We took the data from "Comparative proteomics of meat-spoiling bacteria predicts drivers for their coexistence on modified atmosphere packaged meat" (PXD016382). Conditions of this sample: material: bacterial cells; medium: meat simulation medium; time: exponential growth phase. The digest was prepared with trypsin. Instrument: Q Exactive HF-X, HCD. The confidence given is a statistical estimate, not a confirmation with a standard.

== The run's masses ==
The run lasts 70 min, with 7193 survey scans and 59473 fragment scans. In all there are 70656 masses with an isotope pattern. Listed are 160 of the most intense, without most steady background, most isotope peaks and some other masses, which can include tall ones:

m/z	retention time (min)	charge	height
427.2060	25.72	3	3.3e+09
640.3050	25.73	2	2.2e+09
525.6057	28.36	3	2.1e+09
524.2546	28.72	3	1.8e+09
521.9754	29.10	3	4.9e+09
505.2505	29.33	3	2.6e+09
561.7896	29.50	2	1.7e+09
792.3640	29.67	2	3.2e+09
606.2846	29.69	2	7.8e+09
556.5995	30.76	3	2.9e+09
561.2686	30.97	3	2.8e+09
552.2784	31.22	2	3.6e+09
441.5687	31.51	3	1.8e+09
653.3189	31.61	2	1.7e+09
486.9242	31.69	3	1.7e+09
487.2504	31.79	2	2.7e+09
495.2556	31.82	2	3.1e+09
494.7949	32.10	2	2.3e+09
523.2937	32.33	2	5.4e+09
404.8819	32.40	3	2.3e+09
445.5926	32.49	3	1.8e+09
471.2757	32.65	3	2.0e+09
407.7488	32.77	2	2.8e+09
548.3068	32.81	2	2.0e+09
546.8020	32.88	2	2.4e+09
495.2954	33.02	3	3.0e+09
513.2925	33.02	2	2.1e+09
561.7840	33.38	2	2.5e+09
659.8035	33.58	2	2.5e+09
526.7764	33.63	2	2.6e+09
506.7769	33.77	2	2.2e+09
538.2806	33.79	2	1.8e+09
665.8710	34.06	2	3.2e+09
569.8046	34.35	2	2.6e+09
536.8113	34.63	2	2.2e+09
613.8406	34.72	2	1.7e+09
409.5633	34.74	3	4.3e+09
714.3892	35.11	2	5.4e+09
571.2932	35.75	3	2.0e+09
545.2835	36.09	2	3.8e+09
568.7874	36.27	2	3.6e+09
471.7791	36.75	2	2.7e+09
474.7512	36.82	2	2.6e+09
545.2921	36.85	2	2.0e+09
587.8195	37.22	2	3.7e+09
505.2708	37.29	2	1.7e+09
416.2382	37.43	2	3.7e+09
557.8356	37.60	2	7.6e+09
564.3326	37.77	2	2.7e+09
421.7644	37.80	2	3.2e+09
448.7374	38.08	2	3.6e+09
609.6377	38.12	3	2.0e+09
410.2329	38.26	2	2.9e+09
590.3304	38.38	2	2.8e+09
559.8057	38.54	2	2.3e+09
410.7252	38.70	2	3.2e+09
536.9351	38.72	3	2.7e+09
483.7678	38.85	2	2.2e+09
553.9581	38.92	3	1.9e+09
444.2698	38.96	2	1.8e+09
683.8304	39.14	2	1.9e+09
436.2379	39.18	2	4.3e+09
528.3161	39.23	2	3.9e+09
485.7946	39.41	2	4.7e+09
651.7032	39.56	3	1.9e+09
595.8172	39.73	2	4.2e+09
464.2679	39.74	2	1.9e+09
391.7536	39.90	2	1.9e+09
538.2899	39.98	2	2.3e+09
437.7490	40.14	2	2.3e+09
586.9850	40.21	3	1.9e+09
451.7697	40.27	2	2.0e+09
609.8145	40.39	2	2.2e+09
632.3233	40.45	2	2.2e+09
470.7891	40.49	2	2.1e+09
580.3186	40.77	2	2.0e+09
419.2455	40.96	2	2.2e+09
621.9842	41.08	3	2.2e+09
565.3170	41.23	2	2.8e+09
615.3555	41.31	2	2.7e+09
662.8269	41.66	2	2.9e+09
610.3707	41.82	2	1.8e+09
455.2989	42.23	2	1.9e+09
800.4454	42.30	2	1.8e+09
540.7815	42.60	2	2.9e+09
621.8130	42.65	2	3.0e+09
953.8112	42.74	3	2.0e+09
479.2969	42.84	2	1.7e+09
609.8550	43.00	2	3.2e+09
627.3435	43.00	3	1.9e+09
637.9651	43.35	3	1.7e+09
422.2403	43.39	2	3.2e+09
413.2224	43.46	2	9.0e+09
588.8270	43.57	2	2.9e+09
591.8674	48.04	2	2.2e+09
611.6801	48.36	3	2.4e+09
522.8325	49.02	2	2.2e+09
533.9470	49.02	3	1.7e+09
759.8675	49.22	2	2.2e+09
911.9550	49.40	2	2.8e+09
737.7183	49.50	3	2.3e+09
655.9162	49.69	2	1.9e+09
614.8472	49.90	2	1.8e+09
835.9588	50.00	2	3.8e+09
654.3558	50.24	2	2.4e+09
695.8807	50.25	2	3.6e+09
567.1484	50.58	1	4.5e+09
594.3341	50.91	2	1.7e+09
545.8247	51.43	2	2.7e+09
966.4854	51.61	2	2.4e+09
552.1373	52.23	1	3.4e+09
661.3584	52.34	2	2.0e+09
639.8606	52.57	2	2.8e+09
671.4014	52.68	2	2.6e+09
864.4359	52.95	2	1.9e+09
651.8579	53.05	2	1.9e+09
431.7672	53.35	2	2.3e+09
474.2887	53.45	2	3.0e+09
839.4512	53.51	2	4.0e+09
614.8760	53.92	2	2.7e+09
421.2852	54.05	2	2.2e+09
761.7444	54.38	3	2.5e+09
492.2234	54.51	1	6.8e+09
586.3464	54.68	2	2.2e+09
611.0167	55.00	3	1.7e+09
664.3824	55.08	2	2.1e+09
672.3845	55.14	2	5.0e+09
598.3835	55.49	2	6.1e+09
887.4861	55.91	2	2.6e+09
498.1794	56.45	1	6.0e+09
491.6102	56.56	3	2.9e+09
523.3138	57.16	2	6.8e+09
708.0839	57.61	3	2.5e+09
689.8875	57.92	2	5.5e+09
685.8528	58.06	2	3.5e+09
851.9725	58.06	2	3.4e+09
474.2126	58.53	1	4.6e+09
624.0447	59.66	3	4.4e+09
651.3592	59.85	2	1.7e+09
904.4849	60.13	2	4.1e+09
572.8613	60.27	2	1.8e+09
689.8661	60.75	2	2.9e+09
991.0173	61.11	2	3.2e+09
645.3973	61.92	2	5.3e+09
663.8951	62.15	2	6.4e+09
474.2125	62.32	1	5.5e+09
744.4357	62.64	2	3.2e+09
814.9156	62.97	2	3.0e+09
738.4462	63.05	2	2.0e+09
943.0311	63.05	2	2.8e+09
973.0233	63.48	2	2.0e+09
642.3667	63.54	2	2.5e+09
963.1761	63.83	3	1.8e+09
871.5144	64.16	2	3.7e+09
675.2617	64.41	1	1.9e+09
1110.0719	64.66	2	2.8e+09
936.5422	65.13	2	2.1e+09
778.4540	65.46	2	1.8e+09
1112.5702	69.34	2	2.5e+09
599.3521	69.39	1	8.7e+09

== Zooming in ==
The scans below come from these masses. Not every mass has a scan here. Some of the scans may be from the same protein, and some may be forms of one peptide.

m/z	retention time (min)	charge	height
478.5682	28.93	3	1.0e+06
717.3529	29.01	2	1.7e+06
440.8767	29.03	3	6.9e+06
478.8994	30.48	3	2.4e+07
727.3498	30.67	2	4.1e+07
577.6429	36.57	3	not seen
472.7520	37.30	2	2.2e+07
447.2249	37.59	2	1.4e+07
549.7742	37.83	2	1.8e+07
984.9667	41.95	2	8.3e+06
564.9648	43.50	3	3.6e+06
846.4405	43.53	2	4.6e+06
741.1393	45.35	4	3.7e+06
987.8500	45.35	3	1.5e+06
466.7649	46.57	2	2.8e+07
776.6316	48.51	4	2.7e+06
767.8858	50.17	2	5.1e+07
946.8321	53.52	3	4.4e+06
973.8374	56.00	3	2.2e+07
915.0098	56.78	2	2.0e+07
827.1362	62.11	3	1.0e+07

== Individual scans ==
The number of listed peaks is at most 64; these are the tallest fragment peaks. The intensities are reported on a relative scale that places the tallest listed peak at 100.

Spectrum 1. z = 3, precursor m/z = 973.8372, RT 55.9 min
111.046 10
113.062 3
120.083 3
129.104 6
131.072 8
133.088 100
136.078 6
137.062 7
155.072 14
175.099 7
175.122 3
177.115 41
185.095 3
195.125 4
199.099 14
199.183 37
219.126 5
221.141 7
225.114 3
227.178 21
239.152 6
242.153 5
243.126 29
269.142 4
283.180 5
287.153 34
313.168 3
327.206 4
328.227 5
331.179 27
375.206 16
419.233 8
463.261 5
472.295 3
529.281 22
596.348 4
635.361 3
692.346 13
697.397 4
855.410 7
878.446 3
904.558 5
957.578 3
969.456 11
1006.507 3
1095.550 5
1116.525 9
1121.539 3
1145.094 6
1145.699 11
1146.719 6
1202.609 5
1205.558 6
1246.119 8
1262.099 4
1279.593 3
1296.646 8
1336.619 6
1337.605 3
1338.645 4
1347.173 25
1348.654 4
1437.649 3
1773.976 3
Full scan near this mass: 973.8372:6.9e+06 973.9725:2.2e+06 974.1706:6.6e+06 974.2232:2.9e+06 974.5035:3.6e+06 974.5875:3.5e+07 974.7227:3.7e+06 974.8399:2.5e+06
Best candidate: LITTSDVSRPGLELTGYFNYYPQER, probability 0.99
Source protein: HPr kinase/phosphorylase (hprK, A0AAW8RBD6)
Fragment assignments:
199.183,a2
1347.173,y23++
529.281,y4
227.178,b2
692.346,y5
969.456,y7
1116.525,y8
1296.646,y22++
1246.119,y21++
855.410,y6
136.078,immonium Y
1336.619,y10
1145.094,y19++
1095.550,y18++
1202.609,y20++
328.227,b3
1338.645,y23-NH3++
175.122,y1
1279.593,y9
120.083,immonium F

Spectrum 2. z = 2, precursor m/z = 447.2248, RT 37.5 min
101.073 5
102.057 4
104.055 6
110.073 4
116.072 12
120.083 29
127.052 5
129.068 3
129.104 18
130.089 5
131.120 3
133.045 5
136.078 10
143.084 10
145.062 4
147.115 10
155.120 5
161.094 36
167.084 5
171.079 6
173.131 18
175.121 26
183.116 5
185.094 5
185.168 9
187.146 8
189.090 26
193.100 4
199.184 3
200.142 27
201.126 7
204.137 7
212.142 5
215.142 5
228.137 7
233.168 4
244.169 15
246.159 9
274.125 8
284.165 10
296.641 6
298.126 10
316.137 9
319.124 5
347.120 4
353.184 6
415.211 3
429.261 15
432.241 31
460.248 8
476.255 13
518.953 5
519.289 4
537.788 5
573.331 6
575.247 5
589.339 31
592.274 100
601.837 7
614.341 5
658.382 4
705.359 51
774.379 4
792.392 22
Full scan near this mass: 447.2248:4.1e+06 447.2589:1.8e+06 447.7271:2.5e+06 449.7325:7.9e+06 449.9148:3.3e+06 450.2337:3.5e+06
Best candidate: TSIC(+57.02)WAR, probability 0.99
Source protein: 6-phospho-beta-glucosidase (CKN69_05230, A0A7Z8CZN6)
Fragment assignments:
592.274,y4
705.359,y5
161.094,a2
432.241,y3
175.121,y1
189.090,b2
792.392,y6
173.131,int(SI-CO)
284.165,b3-H2O
246.159,y2
274.125,int(IC(+57.02))
201.126,int(SI)
296.641,y4++
171.079,b2-H2O
353.184,y5++
575.247,y4-NH3
133.045,immonium C(cam)
183.116,int(SI-H2O)
319.124,int(C(+57.02)W-CO)
774.379,y6-H2O
347.120,int(C(+57.02)W)
415.211,y3-NH3

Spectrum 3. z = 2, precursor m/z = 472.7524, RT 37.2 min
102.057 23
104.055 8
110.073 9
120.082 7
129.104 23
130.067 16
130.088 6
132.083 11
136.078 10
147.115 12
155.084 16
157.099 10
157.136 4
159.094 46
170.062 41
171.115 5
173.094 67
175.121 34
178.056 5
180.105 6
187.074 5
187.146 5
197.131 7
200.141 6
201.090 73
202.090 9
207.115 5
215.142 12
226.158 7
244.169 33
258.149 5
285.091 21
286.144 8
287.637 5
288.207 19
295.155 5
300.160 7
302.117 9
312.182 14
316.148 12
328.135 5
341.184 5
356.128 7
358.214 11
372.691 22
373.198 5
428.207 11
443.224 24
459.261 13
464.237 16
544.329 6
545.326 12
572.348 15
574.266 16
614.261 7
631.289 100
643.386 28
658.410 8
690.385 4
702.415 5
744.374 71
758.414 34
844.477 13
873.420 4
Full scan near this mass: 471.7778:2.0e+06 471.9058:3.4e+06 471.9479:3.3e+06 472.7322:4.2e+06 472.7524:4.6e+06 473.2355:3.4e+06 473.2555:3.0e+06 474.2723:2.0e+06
Best candidate: WDALTNPK, probability 0.99
Source protein: 6-phospho-beta-glucosidase (CKN69_05230, A0A7Z8CZN6)
Fragment assignments:
159.094,immonium W
758.414,y7
244.169,y2
643.386,y6
129.104,y1-H2O
464.237,parent-NH3++
572.348,y5
459.261,y4
147.115,y1
358.214,y3
302.117,b2
226.158,y2-H2O
300.160,int(DAL)
130.088,y1-NH3
341.184,y3-NH3

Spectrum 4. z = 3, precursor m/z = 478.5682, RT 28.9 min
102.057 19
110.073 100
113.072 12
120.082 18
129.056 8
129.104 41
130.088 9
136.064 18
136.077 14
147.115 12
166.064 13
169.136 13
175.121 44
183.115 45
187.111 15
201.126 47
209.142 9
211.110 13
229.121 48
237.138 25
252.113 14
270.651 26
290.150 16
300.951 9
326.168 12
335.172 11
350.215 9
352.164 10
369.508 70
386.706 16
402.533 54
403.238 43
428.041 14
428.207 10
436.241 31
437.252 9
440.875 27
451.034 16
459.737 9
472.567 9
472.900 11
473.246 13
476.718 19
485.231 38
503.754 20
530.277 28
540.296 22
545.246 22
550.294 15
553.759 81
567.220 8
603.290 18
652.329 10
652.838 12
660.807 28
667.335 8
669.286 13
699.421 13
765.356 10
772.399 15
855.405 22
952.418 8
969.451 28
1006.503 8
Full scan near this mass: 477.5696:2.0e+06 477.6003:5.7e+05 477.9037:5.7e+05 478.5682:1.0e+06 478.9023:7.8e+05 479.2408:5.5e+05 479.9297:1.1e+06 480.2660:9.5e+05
Best candidate: LDVHNGEEHLDR, probability 0.90
Source protein: HPr kinase/phosphorylase (hprK, A0AAW8RBD6)
Fragment assignments:
110.073,immonium H
553.759,y9++
369.508,y9+++
402.533,y10+++
229.121,b2
201.126,a2
175.121,y1
403.238,y3
485.231,y8++
969.451,y8
660.807,y11++
440.875,y11+++
270.651,y4++
237.138,int(VH)
855.405,y7
545.246,y9-NH3++
540.296,y4
476.718,y8-NH3++
102.057,immonium E
603.290,y10++
290.150,y2
252.113,int(HN)
211.110,b2-H2O
326.168,y5-H2O++
472.900,parent-NH3+++
335.172,y5++
765.356,b7
352.164,int(DVH)
428.207,y7++
472.567,parent-H2O+++
209.142,int(VH-CO)
952.418,y8-NH3

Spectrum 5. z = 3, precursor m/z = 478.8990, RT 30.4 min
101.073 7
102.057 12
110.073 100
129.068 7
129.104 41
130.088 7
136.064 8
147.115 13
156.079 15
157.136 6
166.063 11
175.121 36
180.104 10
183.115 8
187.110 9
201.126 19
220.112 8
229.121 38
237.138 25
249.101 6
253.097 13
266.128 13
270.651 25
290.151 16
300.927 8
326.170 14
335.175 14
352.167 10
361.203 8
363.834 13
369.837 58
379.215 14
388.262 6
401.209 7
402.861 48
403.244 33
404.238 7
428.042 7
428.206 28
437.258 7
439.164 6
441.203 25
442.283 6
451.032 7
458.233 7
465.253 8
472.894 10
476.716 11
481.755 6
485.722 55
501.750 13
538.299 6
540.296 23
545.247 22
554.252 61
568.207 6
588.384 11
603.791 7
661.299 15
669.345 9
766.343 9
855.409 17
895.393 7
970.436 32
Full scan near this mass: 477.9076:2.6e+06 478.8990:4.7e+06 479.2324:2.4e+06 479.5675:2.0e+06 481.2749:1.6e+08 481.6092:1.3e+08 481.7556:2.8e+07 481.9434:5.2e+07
Against scan 4, this peptide measures about 0.99 Da heavier. Shared peaks include that scan's b2, y1, y2, y4, y4++, y5++, y7 and y7++. Shifted by that mass, divided by the ion's charge: that scan's b7 to 766.343, y8 to 970.436, y8++ to 485.722, y9++ to 554.252, y9+++ to 369.837.
Best candidate: LDVHN(+0.98)GEEHLDR, probability 0.99
Source protein: HPr kinase/phosphorylase (hprK, A0AAW8RBD6)
Fragment assignments:
110.073,immonium H
554.252,y9++
369.837,y9+++
485.722,y8++
402.861,y10+++
229.121,b2
175.121,y1
970.436,y8
428.206,y7++
270.651,y4++
441.203,y11+++
237.138,int(VH)
540.296,y4
545.247,y9-H2O++
201.126,a2
855.409,y7
290.151,y2
661.299,y11++
326.170,y5-H2O++
335.175,y5++
253.097,int(HN(+0.98))
102.057,immonium E
476.716,y8-H2O++
352.167,int(DVH)
472.894,parent-H2O+++
669.345,y5
766.343,b7
465.253,b4
895.393,b8
437.258,a4
603.791,y10++
439.164,int(HN(+0.98)GE)

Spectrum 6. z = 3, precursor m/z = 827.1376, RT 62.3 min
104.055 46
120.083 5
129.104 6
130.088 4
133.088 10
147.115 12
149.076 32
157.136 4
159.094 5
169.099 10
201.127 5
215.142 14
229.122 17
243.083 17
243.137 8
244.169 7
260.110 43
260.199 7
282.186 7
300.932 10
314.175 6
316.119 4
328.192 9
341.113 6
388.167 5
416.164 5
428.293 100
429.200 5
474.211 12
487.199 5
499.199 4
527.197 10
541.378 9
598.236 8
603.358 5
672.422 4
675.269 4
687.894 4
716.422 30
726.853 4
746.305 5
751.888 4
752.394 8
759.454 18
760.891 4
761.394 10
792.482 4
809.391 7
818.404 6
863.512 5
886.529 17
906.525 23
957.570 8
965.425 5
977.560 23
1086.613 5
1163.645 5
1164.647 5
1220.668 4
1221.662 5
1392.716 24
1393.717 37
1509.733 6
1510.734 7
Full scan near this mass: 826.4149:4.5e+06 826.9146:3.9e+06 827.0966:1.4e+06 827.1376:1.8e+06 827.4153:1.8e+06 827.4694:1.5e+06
Best candidate: DLVPPKELVQATTEAGIPLIMSR via the M+1 peak, probability 0.85
Source protein: HPr kinase/phosphorylase (hprK, A0AAW8RBD6)
Fragment assignments:
104.055,immonium M
716.422,y6
886.529,y8
229.122,b2
328.192,b3
957.570,y9
201.127,a2
1086.613,y10
687.894,b13-H2O++

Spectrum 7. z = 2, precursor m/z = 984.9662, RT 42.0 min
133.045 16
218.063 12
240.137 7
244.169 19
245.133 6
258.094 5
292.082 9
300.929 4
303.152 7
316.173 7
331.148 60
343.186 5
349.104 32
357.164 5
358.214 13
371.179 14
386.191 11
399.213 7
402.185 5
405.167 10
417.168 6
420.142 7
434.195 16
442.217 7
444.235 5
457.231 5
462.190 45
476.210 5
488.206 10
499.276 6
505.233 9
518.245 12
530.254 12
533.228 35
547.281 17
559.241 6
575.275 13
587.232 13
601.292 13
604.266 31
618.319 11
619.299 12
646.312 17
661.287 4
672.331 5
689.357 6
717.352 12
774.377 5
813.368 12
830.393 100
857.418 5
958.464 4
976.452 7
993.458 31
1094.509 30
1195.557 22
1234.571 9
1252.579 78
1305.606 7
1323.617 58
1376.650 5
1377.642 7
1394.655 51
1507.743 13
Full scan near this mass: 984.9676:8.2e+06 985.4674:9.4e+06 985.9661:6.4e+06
Best candidate: IGC(+57.02)MLAAGTTYPNTC(+57.02)NPK, probability 0.99
Source protein: 6-phospho-beta-glucosidase (CKN69_05230, A0A7Z8CZN6)
Fragment assignments:
830.393,y7
1252.579,y11
331.148,b3
1323.617,y12
1394.655,y13
462.190,b4
349.104,int(GC(+57.02)M)
993.458,y8
1094.509,y9
1195.557,y10
244.169,y2
646.312,b6
547.281,a5
434.195,a4
133.045,immonium C(cam)
575.275,b5
358.214,y3
587.232,int(PNTC(+57.02)N)
1507.743,y14
813.368,y7-NH3
619.299,y5
717.352,b7
518.245,y4
218.063,int(GC(+57.02))
618.319,a6
405.167,int(C(+57.02)ML)
1234.571,y11-H2O
292.082,int(C(+57.02)M)
1305.606,y12-H2O
303.152,a3
316.173,int(MLA)
1377.642,y13-H2O isotope
689.357,a7
245.133,int(ML)
1376.650,y13-H2O
774.377,b8
857.418,b9-H2O
958.464,b10-H2O

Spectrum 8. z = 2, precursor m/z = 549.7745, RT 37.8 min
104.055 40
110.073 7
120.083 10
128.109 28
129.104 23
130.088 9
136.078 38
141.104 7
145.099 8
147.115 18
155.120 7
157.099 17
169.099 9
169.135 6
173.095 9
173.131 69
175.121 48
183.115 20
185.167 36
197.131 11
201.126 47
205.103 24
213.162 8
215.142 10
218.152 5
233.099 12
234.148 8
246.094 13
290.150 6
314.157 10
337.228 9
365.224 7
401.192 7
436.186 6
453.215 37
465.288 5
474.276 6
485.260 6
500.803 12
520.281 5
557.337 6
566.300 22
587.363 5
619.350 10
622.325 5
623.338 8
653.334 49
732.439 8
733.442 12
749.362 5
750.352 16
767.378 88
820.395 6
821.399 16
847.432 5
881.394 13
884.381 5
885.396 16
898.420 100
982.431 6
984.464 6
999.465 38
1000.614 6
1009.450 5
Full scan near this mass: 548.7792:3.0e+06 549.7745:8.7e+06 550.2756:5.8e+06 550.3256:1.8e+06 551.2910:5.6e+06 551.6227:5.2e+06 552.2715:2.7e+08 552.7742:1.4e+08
Best candidate: VTM(+15.99)NAIYDR, probability 0.90
Source protein: 6-phospho-beta-glucosidase (CKN69_05230, A0A7Z8CZN6)
Fragment assignments:
898.420,y7
173.131,a2
175.121,y1
201.126,b2
104.055,immonium M
136.078,immonium Y
999.465,y8
453.215,y3
566.300,y4
183.115,b2-H2O
881.394,y7-NH3
436.186,y3-NH3
290.150,y2

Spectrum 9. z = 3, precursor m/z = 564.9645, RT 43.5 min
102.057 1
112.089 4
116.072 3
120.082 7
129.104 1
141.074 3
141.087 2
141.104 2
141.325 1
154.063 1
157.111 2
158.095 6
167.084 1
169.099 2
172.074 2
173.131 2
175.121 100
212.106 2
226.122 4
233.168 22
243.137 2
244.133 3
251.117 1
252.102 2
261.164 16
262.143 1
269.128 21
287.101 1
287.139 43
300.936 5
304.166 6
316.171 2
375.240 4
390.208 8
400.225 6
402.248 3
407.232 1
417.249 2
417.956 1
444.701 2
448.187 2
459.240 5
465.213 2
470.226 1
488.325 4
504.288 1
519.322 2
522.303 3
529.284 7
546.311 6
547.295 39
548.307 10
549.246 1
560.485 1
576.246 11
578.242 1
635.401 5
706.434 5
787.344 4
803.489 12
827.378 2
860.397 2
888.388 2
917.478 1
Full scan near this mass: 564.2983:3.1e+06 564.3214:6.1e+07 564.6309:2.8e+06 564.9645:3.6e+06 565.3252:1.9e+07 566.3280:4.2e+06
Best candidate: RMC(+57.02)QPNTPAFILSR via the M+2 peak, probability 0.99
Source protein: HPr kinase/phosphorylase (hprK, A0AAW8RBD6)
Fragment assignments:
175.121,y1
803.489,y7
576.246,b4
120.082,immonium F
158.095,y1-NH3
706.434,y6
635.401,y5
375.240,y3
787.344,b6
488.325,y4
112.089,immonium R-NH3
402.248,y7++
444.701,b7++
888.388,b7
157.111,y1-H2O
860.397,a7
448.187,b3
316.171,int(PAF)

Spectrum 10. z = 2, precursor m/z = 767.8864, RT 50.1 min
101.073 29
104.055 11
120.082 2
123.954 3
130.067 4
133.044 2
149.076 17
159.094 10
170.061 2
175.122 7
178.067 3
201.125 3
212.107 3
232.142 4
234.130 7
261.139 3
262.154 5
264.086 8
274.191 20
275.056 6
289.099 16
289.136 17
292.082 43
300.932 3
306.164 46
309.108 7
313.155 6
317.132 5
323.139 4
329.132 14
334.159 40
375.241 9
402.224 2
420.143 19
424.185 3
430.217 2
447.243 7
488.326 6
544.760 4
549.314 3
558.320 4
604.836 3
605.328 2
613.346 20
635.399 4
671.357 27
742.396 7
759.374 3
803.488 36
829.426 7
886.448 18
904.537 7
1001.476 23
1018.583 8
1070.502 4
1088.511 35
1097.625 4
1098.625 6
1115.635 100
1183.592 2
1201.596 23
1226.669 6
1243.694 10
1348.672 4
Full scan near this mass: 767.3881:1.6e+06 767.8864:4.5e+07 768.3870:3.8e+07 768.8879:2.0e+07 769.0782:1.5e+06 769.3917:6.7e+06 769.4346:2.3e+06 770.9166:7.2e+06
Best candidate: MC(+57.02)QPNTPAFILSR, probability 0.99
Source protein: HPr kinase/phosphorylase (hprK, A0AAW8RBD6)
Fragment assignments:
1115.635,y10
292.082,b2
803.488,y7
101.073,immonium Q
613.346,y11-H2O++
420.143,b3
289.099,int(C(+57.02)Q)
104.055,immonium M
1243.694,y11
375.241,y3
264.086,a2
1018.583,y9
175.122,y1
904.537,y8
313.155,int(PNT)
488.326,y4
1226.669,y11-NH3
262.154,y2
558.320,y10++
635.399,y5
1097.625,y10-H2O
212.107,int(PN)
201.125,int(LS)
759.374,parent-NH3++
549.314,y10-H2O++
133.044,immonium C(cam)
120.082,immonium F

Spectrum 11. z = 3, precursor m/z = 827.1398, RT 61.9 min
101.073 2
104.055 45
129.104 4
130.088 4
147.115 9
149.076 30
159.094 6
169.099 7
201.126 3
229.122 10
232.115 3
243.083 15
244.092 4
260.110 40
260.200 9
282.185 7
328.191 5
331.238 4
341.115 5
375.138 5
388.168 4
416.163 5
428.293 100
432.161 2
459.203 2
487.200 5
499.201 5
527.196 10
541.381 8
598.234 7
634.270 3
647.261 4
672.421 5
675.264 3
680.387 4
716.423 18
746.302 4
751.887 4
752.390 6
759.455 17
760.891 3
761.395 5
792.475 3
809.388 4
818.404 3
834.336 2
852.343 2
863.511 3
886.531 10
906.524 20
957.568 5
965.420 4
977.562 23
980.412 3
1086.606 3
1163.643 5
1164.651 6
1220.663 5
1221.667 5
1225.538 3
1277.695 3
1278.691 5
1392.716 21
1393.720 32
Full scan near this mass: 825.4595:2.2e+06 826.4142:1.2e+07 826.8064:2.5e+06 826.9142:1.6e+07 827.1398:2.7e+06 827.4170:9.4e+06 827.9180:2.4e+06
Best candidate: DLVPPKELVQATTEAGIPLIMSR via the M+1 peak, probability 0.65
Source protein: HPr kinase/phosphorylase (hprK, A0AAW8RBD6), if the peptide is right
Fragment assignments:
104.055,immonium M
716.423,y6
229.122,b2
886.531,y8
957.568,y9
328.191,b3
1086.606,y10
201.126,a2
101.073,immonium Q

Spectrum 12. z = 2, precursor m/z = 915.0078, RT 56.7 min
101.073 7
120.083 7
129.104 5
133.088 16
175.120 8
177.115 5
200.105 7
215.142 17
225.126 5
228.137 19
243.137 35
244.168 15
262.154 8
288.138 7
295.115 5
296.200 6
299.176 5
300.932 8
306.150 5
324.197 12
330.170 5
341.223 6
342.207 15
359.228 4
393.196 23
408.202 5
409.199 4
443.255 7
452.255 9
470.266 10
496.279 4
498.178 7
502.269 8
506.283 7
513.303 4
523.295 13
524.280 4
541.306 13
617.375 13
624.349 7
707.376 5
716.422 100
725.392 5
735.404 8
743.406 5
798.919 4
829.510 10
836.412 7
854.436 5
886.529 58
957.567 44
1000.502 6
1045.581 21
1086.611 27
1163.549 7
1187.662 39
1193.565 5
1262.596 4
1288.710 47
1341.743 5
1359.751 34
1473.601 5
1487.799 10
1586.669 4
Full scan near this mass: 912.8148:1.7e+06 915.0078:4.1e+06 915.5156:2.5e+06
Best candidate: ELVQATTEAGIPLIMSR, probability 0.99
Source protein: HPr kinase/phosphorylase (hprK, A0AAW8RBD6)
Fragment assignments:
716.422,y6
886.529,y8
1288.710,y12
957.567,y9
1187.662,y11
243.137,b2
1359.751,y13
1086.611,y10
393.196,y3
228.137,int(VQ)
215.142,a2
342.207,b3
541.306,b5
523.295,b5-H2O
324.197,b3-H2O
1487.799,y14
829.510,y7
470.266,b4
452.255,b4-H2O
262.154,y2
735.404,y14-H2O++
175.120,y1
200.105,int(QA)
506.283,y4
101.073,immonium Q
624.349,b6-H2O
1000.502,b10
341.223,int(LVQ)
1341.743,y13-H2O
299.176,int(VQA)
725.392,b7-H2O
854.436,b8-H2O
743.406,b7
225.126,b2-H2O
524.280,b5-NH3

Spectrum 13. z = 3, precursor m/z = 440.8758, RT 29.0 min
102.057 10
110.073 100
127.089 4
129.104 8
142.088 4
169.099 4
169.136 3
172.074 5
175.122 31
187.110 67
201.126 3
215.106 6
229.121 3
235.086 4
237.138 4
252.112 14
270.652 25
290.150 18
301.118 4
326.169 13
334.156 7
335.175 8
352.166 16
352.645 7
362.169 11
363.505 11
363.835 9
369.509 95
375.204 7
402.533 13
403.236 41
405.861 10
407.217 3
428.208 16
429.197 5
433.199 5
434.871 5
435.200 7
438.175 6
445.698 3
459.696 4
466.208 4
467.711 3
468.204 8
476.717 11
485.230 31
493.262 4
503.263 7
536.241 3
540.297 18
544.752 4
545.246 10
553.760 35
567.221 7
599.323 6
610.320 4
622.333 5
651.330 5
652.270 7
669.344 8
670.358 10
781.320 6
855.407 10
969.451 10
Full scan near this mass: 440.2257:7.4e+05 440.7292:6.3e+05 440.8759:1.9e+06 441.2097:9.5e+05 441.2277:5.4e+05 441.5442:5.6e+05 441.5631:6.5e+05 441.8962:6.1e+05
Relative to scan 4, this peptide measures about 113.08 Da lighter. Shared peaks include that scan's y5++, y7, y7++, y8, y8++, y9++, y9+++ and y10+++.
Best candidate: DVHNGEEHLDR, probability 0.99
Source protein: HPr kinase/phosphorylase (hprK, A0AAW8RBD6)
Fragment assignments:
110.073,immonium H
369.509,y9+++
187.110,a2
403.236,y3
553.760,y9++
175.122,y1
485.230,y8++
270.652,y4++
540.297,y4
290.150,y2
428.208,y7++
352.166,b3
252.112,int(HN)
402.533,y10+++
326.169,y5-H2O++
476.717,y8-NH3++
855.407,y7
545.246,y9-NH3++
102.057,immonium E
969.451,y8
335.175,y5++
669.344,y5
334.156,b3-H2O
435.200,parent-NH3+++
781.320,b7
215.106,b2
651.330,y5-H2O
434.871,parent-H2O+++
172.074,int(NG)
237.138,int(VH)
459.696,b8++
301.118,int(NGE)
544.752,y9-H2O++
466.208,b4
201.126,int(LD-CO)
229.121,int(LD)

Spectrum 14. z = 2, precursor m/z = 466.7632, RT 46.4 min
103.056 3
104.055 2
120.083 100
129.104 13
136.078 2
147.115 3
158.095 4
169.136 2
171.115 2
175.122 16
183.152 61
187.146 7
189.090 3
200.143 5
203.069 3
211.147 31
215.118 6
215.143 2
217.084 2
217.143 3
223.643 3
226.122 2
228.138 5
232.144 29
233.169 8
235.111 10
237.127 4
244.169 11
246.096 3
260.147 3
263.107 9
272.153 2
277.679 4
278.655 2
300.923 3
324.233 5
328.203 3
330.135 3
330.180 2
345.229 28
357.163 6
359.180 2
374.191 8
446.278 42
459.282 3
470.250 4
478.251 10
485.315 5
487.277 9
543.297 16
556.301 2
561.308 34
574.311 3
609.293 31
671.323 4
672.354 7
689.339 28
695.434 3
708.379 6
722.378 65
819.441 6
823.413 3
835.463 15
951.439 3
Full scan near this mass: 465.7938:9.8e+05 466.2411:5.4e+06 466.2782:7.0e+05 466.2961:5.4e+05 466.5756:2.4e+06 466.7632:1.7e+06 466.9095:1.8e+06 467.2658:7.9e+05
Best candidate: IFDVDVPK, probability 0.70
Source protein: HPr kinase/phosphorylase (hprK, A0AAW8RBD6), if the peptide is right
Fragment assignments:
120.083,immonium F
129.104,y1-H2O
244.169,y2
233.169,a2
672.354,y6
819.441,y7
330.135,int(DVD)
147.115,y1
Probably co-isolated: KMNLSDFDTLGR, charge 3, m/z 466.24; its peaks: y1 175.122, y2 232.144, b2 260.147, y3 345.229, b3 374.191, y4 446.278, b4 487.277, y5 561.308, b5 574.311, b6 689.339, y6 708.379, b8 951.439

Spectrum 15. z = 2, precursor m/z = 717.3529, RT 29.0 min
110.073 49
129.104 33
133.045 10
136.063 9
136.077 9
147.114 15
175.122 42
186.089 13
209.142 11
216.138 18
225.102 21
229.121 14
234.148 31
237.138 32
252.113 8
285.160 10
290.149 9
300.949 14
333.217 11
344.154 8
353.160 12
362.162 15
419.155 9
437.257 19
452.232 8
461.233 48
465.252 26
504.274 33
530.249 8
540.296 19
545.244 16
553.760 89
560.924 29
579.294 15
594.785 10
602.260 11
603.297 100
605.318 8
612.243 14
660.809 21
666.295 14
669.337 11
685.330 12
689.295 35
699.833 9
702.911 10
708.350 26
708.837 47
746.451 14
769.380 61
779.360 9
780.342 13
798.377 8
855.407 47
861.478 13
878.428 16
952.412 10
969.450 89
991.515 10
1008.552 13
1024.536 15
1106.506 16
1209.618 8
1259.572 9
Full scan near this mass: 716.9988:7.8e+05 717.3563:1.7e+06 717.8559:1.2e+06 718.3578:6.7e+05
The same neutral mass as scan 4, in a different charge state and at about the same time. Recurring here: scan 4's y1, y2, y4, y7, y8, y9++, y10++ and y11++.
Best candidate: LDVHNGEEHLDR, probability 0.99
Source protein: HPr kinase/phosphorylase (hprK, A0AAW8RBD6)
Fragment assignments:
603.297,y10++
553.760,y9++
969.450,y8
110.073,immonium H
708.837,parent-NH3++
855.407,y7
175.122,y1
237.138,int(VH)
465.252,b4
708.350,parent-H2O++
660.809,y11++
437.257,a4
540.296,y4
545.244,y9-NH3++
1106.506,y9
579.294,b5
229.121,b2
209.142,int(VH-CO)
669.337,y5
952.412,y8-NH3
594.785,y10-NH3++
1259.572,b11
290.149,y2
252.113,int(HN)
798.377,y6

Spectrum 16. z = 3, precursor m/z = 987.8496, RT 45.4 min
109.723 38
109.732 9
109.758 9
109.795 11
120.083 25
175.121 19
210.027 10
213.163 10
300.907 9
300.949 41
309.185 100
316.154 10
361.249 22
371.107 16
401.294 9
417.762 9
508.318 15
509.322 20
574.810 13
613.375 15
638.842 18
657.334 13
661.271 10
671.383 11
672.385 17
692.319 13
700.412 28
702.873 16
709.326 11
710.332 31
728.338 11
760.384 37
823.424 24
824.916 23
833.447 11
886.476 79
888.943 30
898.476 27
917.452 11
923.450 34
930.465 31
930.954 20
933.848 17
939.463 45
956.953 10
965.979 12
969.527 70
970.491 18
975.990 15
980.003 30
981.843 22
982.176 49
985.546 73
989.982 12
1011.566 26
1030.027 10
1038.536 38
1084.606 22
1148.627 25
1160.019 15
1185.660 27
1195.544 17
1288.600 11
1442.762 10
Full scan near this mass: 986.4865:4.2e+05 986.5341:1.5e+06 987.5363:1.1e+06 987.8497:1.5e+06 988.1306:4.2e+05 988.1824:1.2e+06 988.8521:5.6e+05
Best candidate: LVADDRVEIHQQDEQTVVGESPDILR, probability 0.99
Source protein: HPr kinase/phosphorylase (hprK, A0AAW8RBD6)
Fragment assignments:
886.476,y8
985.546,y9
982.176,parent-NH3+++
939.463,b16++
1038.536,b18++
760.384,b13++
930.465,b16-H2O++
888.943,b15++
980.003,b17-H2O++
700.412,y6
898.476,b8
1185.660,y11
1011.566,b9
1148.627,b10
824.916,b14++
1084.606,y10
981.843,parent-H2O+++
930.954,b16-NH3++
175.121,y1
638.842,b11++
702.873,b12++
613.375,y5
975.990,y17++
574.810,b10++
1030.027,b18-NH3++
1442.762,y13
213.163,b2
401.294,y3

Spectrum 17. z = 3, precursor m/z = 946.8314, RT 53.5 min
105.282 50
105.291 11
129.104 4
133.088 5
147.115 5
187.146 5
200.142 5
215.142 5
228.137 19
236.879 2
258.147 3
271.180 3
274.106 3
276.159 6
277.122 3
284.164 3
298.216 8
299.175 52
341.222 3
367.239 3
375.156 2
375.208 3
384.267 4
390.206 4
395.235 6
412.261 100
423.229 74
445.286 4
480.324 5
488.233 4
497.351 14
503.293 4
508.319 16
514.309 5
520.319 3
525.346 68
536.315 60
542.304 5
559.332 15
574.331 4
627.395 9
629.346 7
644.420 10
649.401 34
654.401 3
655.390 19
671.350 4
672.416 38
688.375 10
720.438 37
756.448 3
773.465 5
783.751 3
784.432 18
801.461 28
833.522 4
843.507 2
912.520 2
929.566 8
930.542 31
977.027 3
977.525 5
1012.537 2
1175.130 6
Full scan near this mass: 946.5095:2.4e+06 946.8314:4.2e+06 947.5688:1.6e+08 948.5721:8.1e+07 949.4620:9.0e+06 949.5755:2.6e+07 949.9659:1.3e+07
Best candidate: LTSADPEVNSQTEGNVFATLKNPYLK via the M+2 peak, probability 0.60
Source protein: 6-phospho-beta-glucosidase (CKN69_05230, A0A7Z8CZN6), if the peptide is right
Fragment assignments:
1175.130,y21++
215.142,b2
147.115,y1
187.146,a2
129.104,y1-H2O
503.293,y4-NH3
284.164,b3-H2O
520.319,y4
1012.537,y18++

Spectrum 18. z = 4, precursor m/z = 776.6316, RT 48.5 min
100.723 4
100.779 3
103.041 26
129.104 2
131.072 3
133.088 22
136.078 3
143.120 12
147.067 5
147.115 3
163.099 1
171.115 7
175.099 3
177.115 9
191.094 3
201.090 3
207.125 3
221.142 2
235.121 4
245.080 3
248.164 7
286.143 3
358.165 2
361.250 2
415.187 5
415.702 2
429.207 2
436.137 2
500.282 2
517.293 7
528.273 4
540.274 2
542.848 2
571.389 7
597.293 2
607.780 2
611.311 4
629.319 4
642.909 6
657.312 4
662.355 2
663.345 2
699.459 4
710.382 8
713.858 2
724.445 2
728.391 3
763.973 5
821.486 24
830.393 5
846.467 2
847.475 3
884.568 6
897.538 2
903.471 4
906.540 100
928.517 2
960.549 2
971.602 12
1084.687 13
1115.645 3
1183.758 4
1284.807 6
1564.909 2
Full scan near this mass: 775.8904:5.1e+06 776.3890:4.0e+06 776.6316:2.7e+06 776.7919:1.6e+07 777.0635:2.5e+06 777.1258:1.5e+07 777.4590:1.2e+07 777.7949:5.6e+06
Best candidate: no peptide assigned

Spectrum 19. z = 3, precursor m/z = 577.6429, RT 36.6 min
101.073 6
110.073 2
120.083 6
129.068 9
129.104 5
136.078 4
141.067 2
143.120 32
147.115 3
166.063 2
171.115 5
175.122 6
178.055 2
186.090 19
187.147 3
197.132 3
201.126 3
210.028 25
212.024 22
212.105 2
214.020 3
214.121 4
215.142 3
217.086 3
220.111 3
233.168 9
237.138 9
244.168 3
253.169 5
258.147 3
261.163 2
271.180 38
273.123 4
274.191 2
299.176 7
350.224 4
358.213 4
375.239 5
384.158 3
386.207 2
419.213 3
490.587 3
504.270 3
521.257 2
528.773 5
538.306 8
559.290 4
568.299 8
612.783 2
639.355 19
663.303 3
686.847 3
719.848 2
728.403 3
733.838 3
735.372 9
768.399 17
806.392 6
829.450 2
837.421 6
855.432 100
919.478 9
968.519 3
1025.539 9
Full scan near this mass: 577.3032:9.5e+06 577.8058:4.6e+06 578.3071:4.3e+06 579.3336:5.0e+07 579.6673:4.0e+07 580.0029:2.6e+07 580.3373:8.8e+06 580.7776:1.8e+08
Best candidate: IFPNGDEKTPNEAGLK via the M+1 peak, probability 0.60
Source protein: 6-phospho-beta-glucosidase (CKN69_05230, A0A7Z8CZN6), if the peptide is right
Fragment assignments:
735.372,y14++
233.168,a2
120.083,immonium F
129.104,y1-H2O
358.213,b3
728.403,y7
490.587,y14+++
686.847,y13++
147.115,y1
261.163,b2
829.450,y8

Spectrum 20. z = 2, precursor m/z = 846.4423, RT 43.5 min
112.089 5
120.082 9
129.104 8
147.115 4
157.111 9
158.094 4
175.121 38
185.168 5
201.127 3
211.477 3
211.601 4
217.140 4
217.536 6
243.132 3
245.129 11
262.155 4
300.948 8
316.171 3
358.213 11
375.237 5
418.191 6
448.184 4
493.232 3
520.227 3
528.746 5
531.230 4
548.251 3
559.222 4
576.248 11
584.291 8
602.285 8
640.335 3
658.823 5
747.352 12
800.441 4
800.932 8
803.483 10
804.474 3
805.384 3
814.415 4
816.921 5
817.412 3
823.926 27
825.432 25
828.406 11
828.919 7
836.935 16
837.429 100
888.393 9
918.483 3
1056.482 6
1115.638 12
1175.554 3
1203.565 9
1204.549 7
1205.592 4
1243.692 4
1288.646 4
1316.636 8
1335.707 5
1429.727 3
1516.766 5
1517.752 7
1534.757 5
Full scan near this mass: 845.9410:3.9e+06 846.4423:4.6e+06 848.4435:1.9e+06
Best candidate: RMC(+57.02)QPNTPAFILSR via the M+1 peak, probability 0.99
Source protein: HPr kinase/phosphorylase (hprK, A0AAW8RBD6)
Fragment assignments:
837.429,parent-NH3++
175.121,y1
836.935,parent-H2O++
1115.638,y10
358.213,y3-NH3
245.129,y2-NH3
576.248,b4
803.483,y7
120.082,immonium F
888.393,b7
157.111,y1-H2O
1203.565,b10
1316.636,b11
602.285,b10++
1517.752,y13-NH3
1056.482,b9
658.823,b11++
528.746,b9++
1516.766,b13
1534.757,y13
112.089,immonium R-NH3
375.237,y3
559.222,b4-NH3
1288.646,a11
262.155,y2
1243.692,y11
448.184,b3
158.094,y1-NH3
201.127,int(LS)
520.227,b9-NH3++
1429.727,b12
548.251,a4
1175.554,a10
316.171,int(PAF)
493.232,b8++

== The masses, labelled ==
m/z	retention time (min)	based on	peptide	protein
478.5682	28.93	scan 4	LDVHNGEEHLDR	hprK
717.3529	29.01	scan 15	LDVHNGEEHLDR	hprK
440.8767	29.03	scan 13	DVHNGEEHLDR	hprK
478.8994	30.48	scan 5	LDVHN(+0.98)GEEHLDR	hprK
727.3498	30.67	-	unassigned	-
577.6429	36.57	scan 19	IFPNGDEKTPNEAGLK via the M+1 peak (uncertain)	6-phospho-beta-glucosidase (A0A7Z8CZN6), if the peptide is right
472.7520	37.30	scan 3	WDALTNPK	6-phospho-beta-glucosidase (A0A7Z8CZN6)
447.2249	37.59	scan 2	TSIC(+57.02)WAR	6-phospho-beta-glucosidase (A0A7Z8CZN6)
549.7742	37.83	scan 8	VTM(+15.99)NAIYDR	6-phospho-beta-glucosidase (A0A7Z8CZN6)
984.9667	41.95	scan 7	IGC(+57.02)MLAAGTTYPNTC(+57.02)NPK	6-phospho-beta-glucosidase (A0A7Z8CZN6)
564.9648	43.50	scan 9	RMC(+57.02)QPNTPAFILSR via the M+2 peak	hprK
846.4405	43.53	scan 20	RMC(+57.02)QPNTPAFILSR via the M+1 peak	hprK
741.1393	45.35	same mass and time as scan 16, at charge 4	LVADDRVEIHQQDEQTVVGESPDILR	hprK
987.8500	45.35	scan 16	LVADDRVEIHQQDEQTVVGESPDILR	hprK
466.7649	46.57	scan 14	IFDVDVPK (uncertain)	hprK, if the peptide is right
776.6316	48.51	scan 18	unassigned	-
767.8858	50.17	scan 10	MC(+57.02)QPNTPAFILSR	hprK
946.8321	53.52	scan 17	LTSADPEVNSQTEGNVFATLKNPYLK via the M+2 peak (uncertain)	6-phospho-beta-glucosidase (A0A7Z8CZN6), if the peptide is right
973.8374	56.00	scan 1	LITTSDVSRPGLELTGYFNYYPQER	hprK
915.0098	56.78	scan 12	ELVQATTEAGIPLIMSR	hprK
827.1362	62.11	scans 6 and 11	DLVPPKELVQATTEAGIPLIMSR via the M+1 peak	hprK

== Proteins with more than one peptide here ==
- Scans 1, 4, 5, 6, 9, 10, 12, 13, 15, 16 and 20: 8 peptides of HPr kinase/phosphorylase (hprK, A0AAW8RBD6). These scans cover residues 16-52, 78-114 and 174-199 of its 311 residues. Scans 11 and 14 may belong here too.
- Scans 2, 3, 7 and 8: 4 peptides of 6-phospho-beta-glucosidase (CKN69_05230, A0A7Z8CZN6). These scans cover residues 48-55, 94-100, 237-254 and 360-368 of its 479 residues. Scans 17 and 19 may belong here too.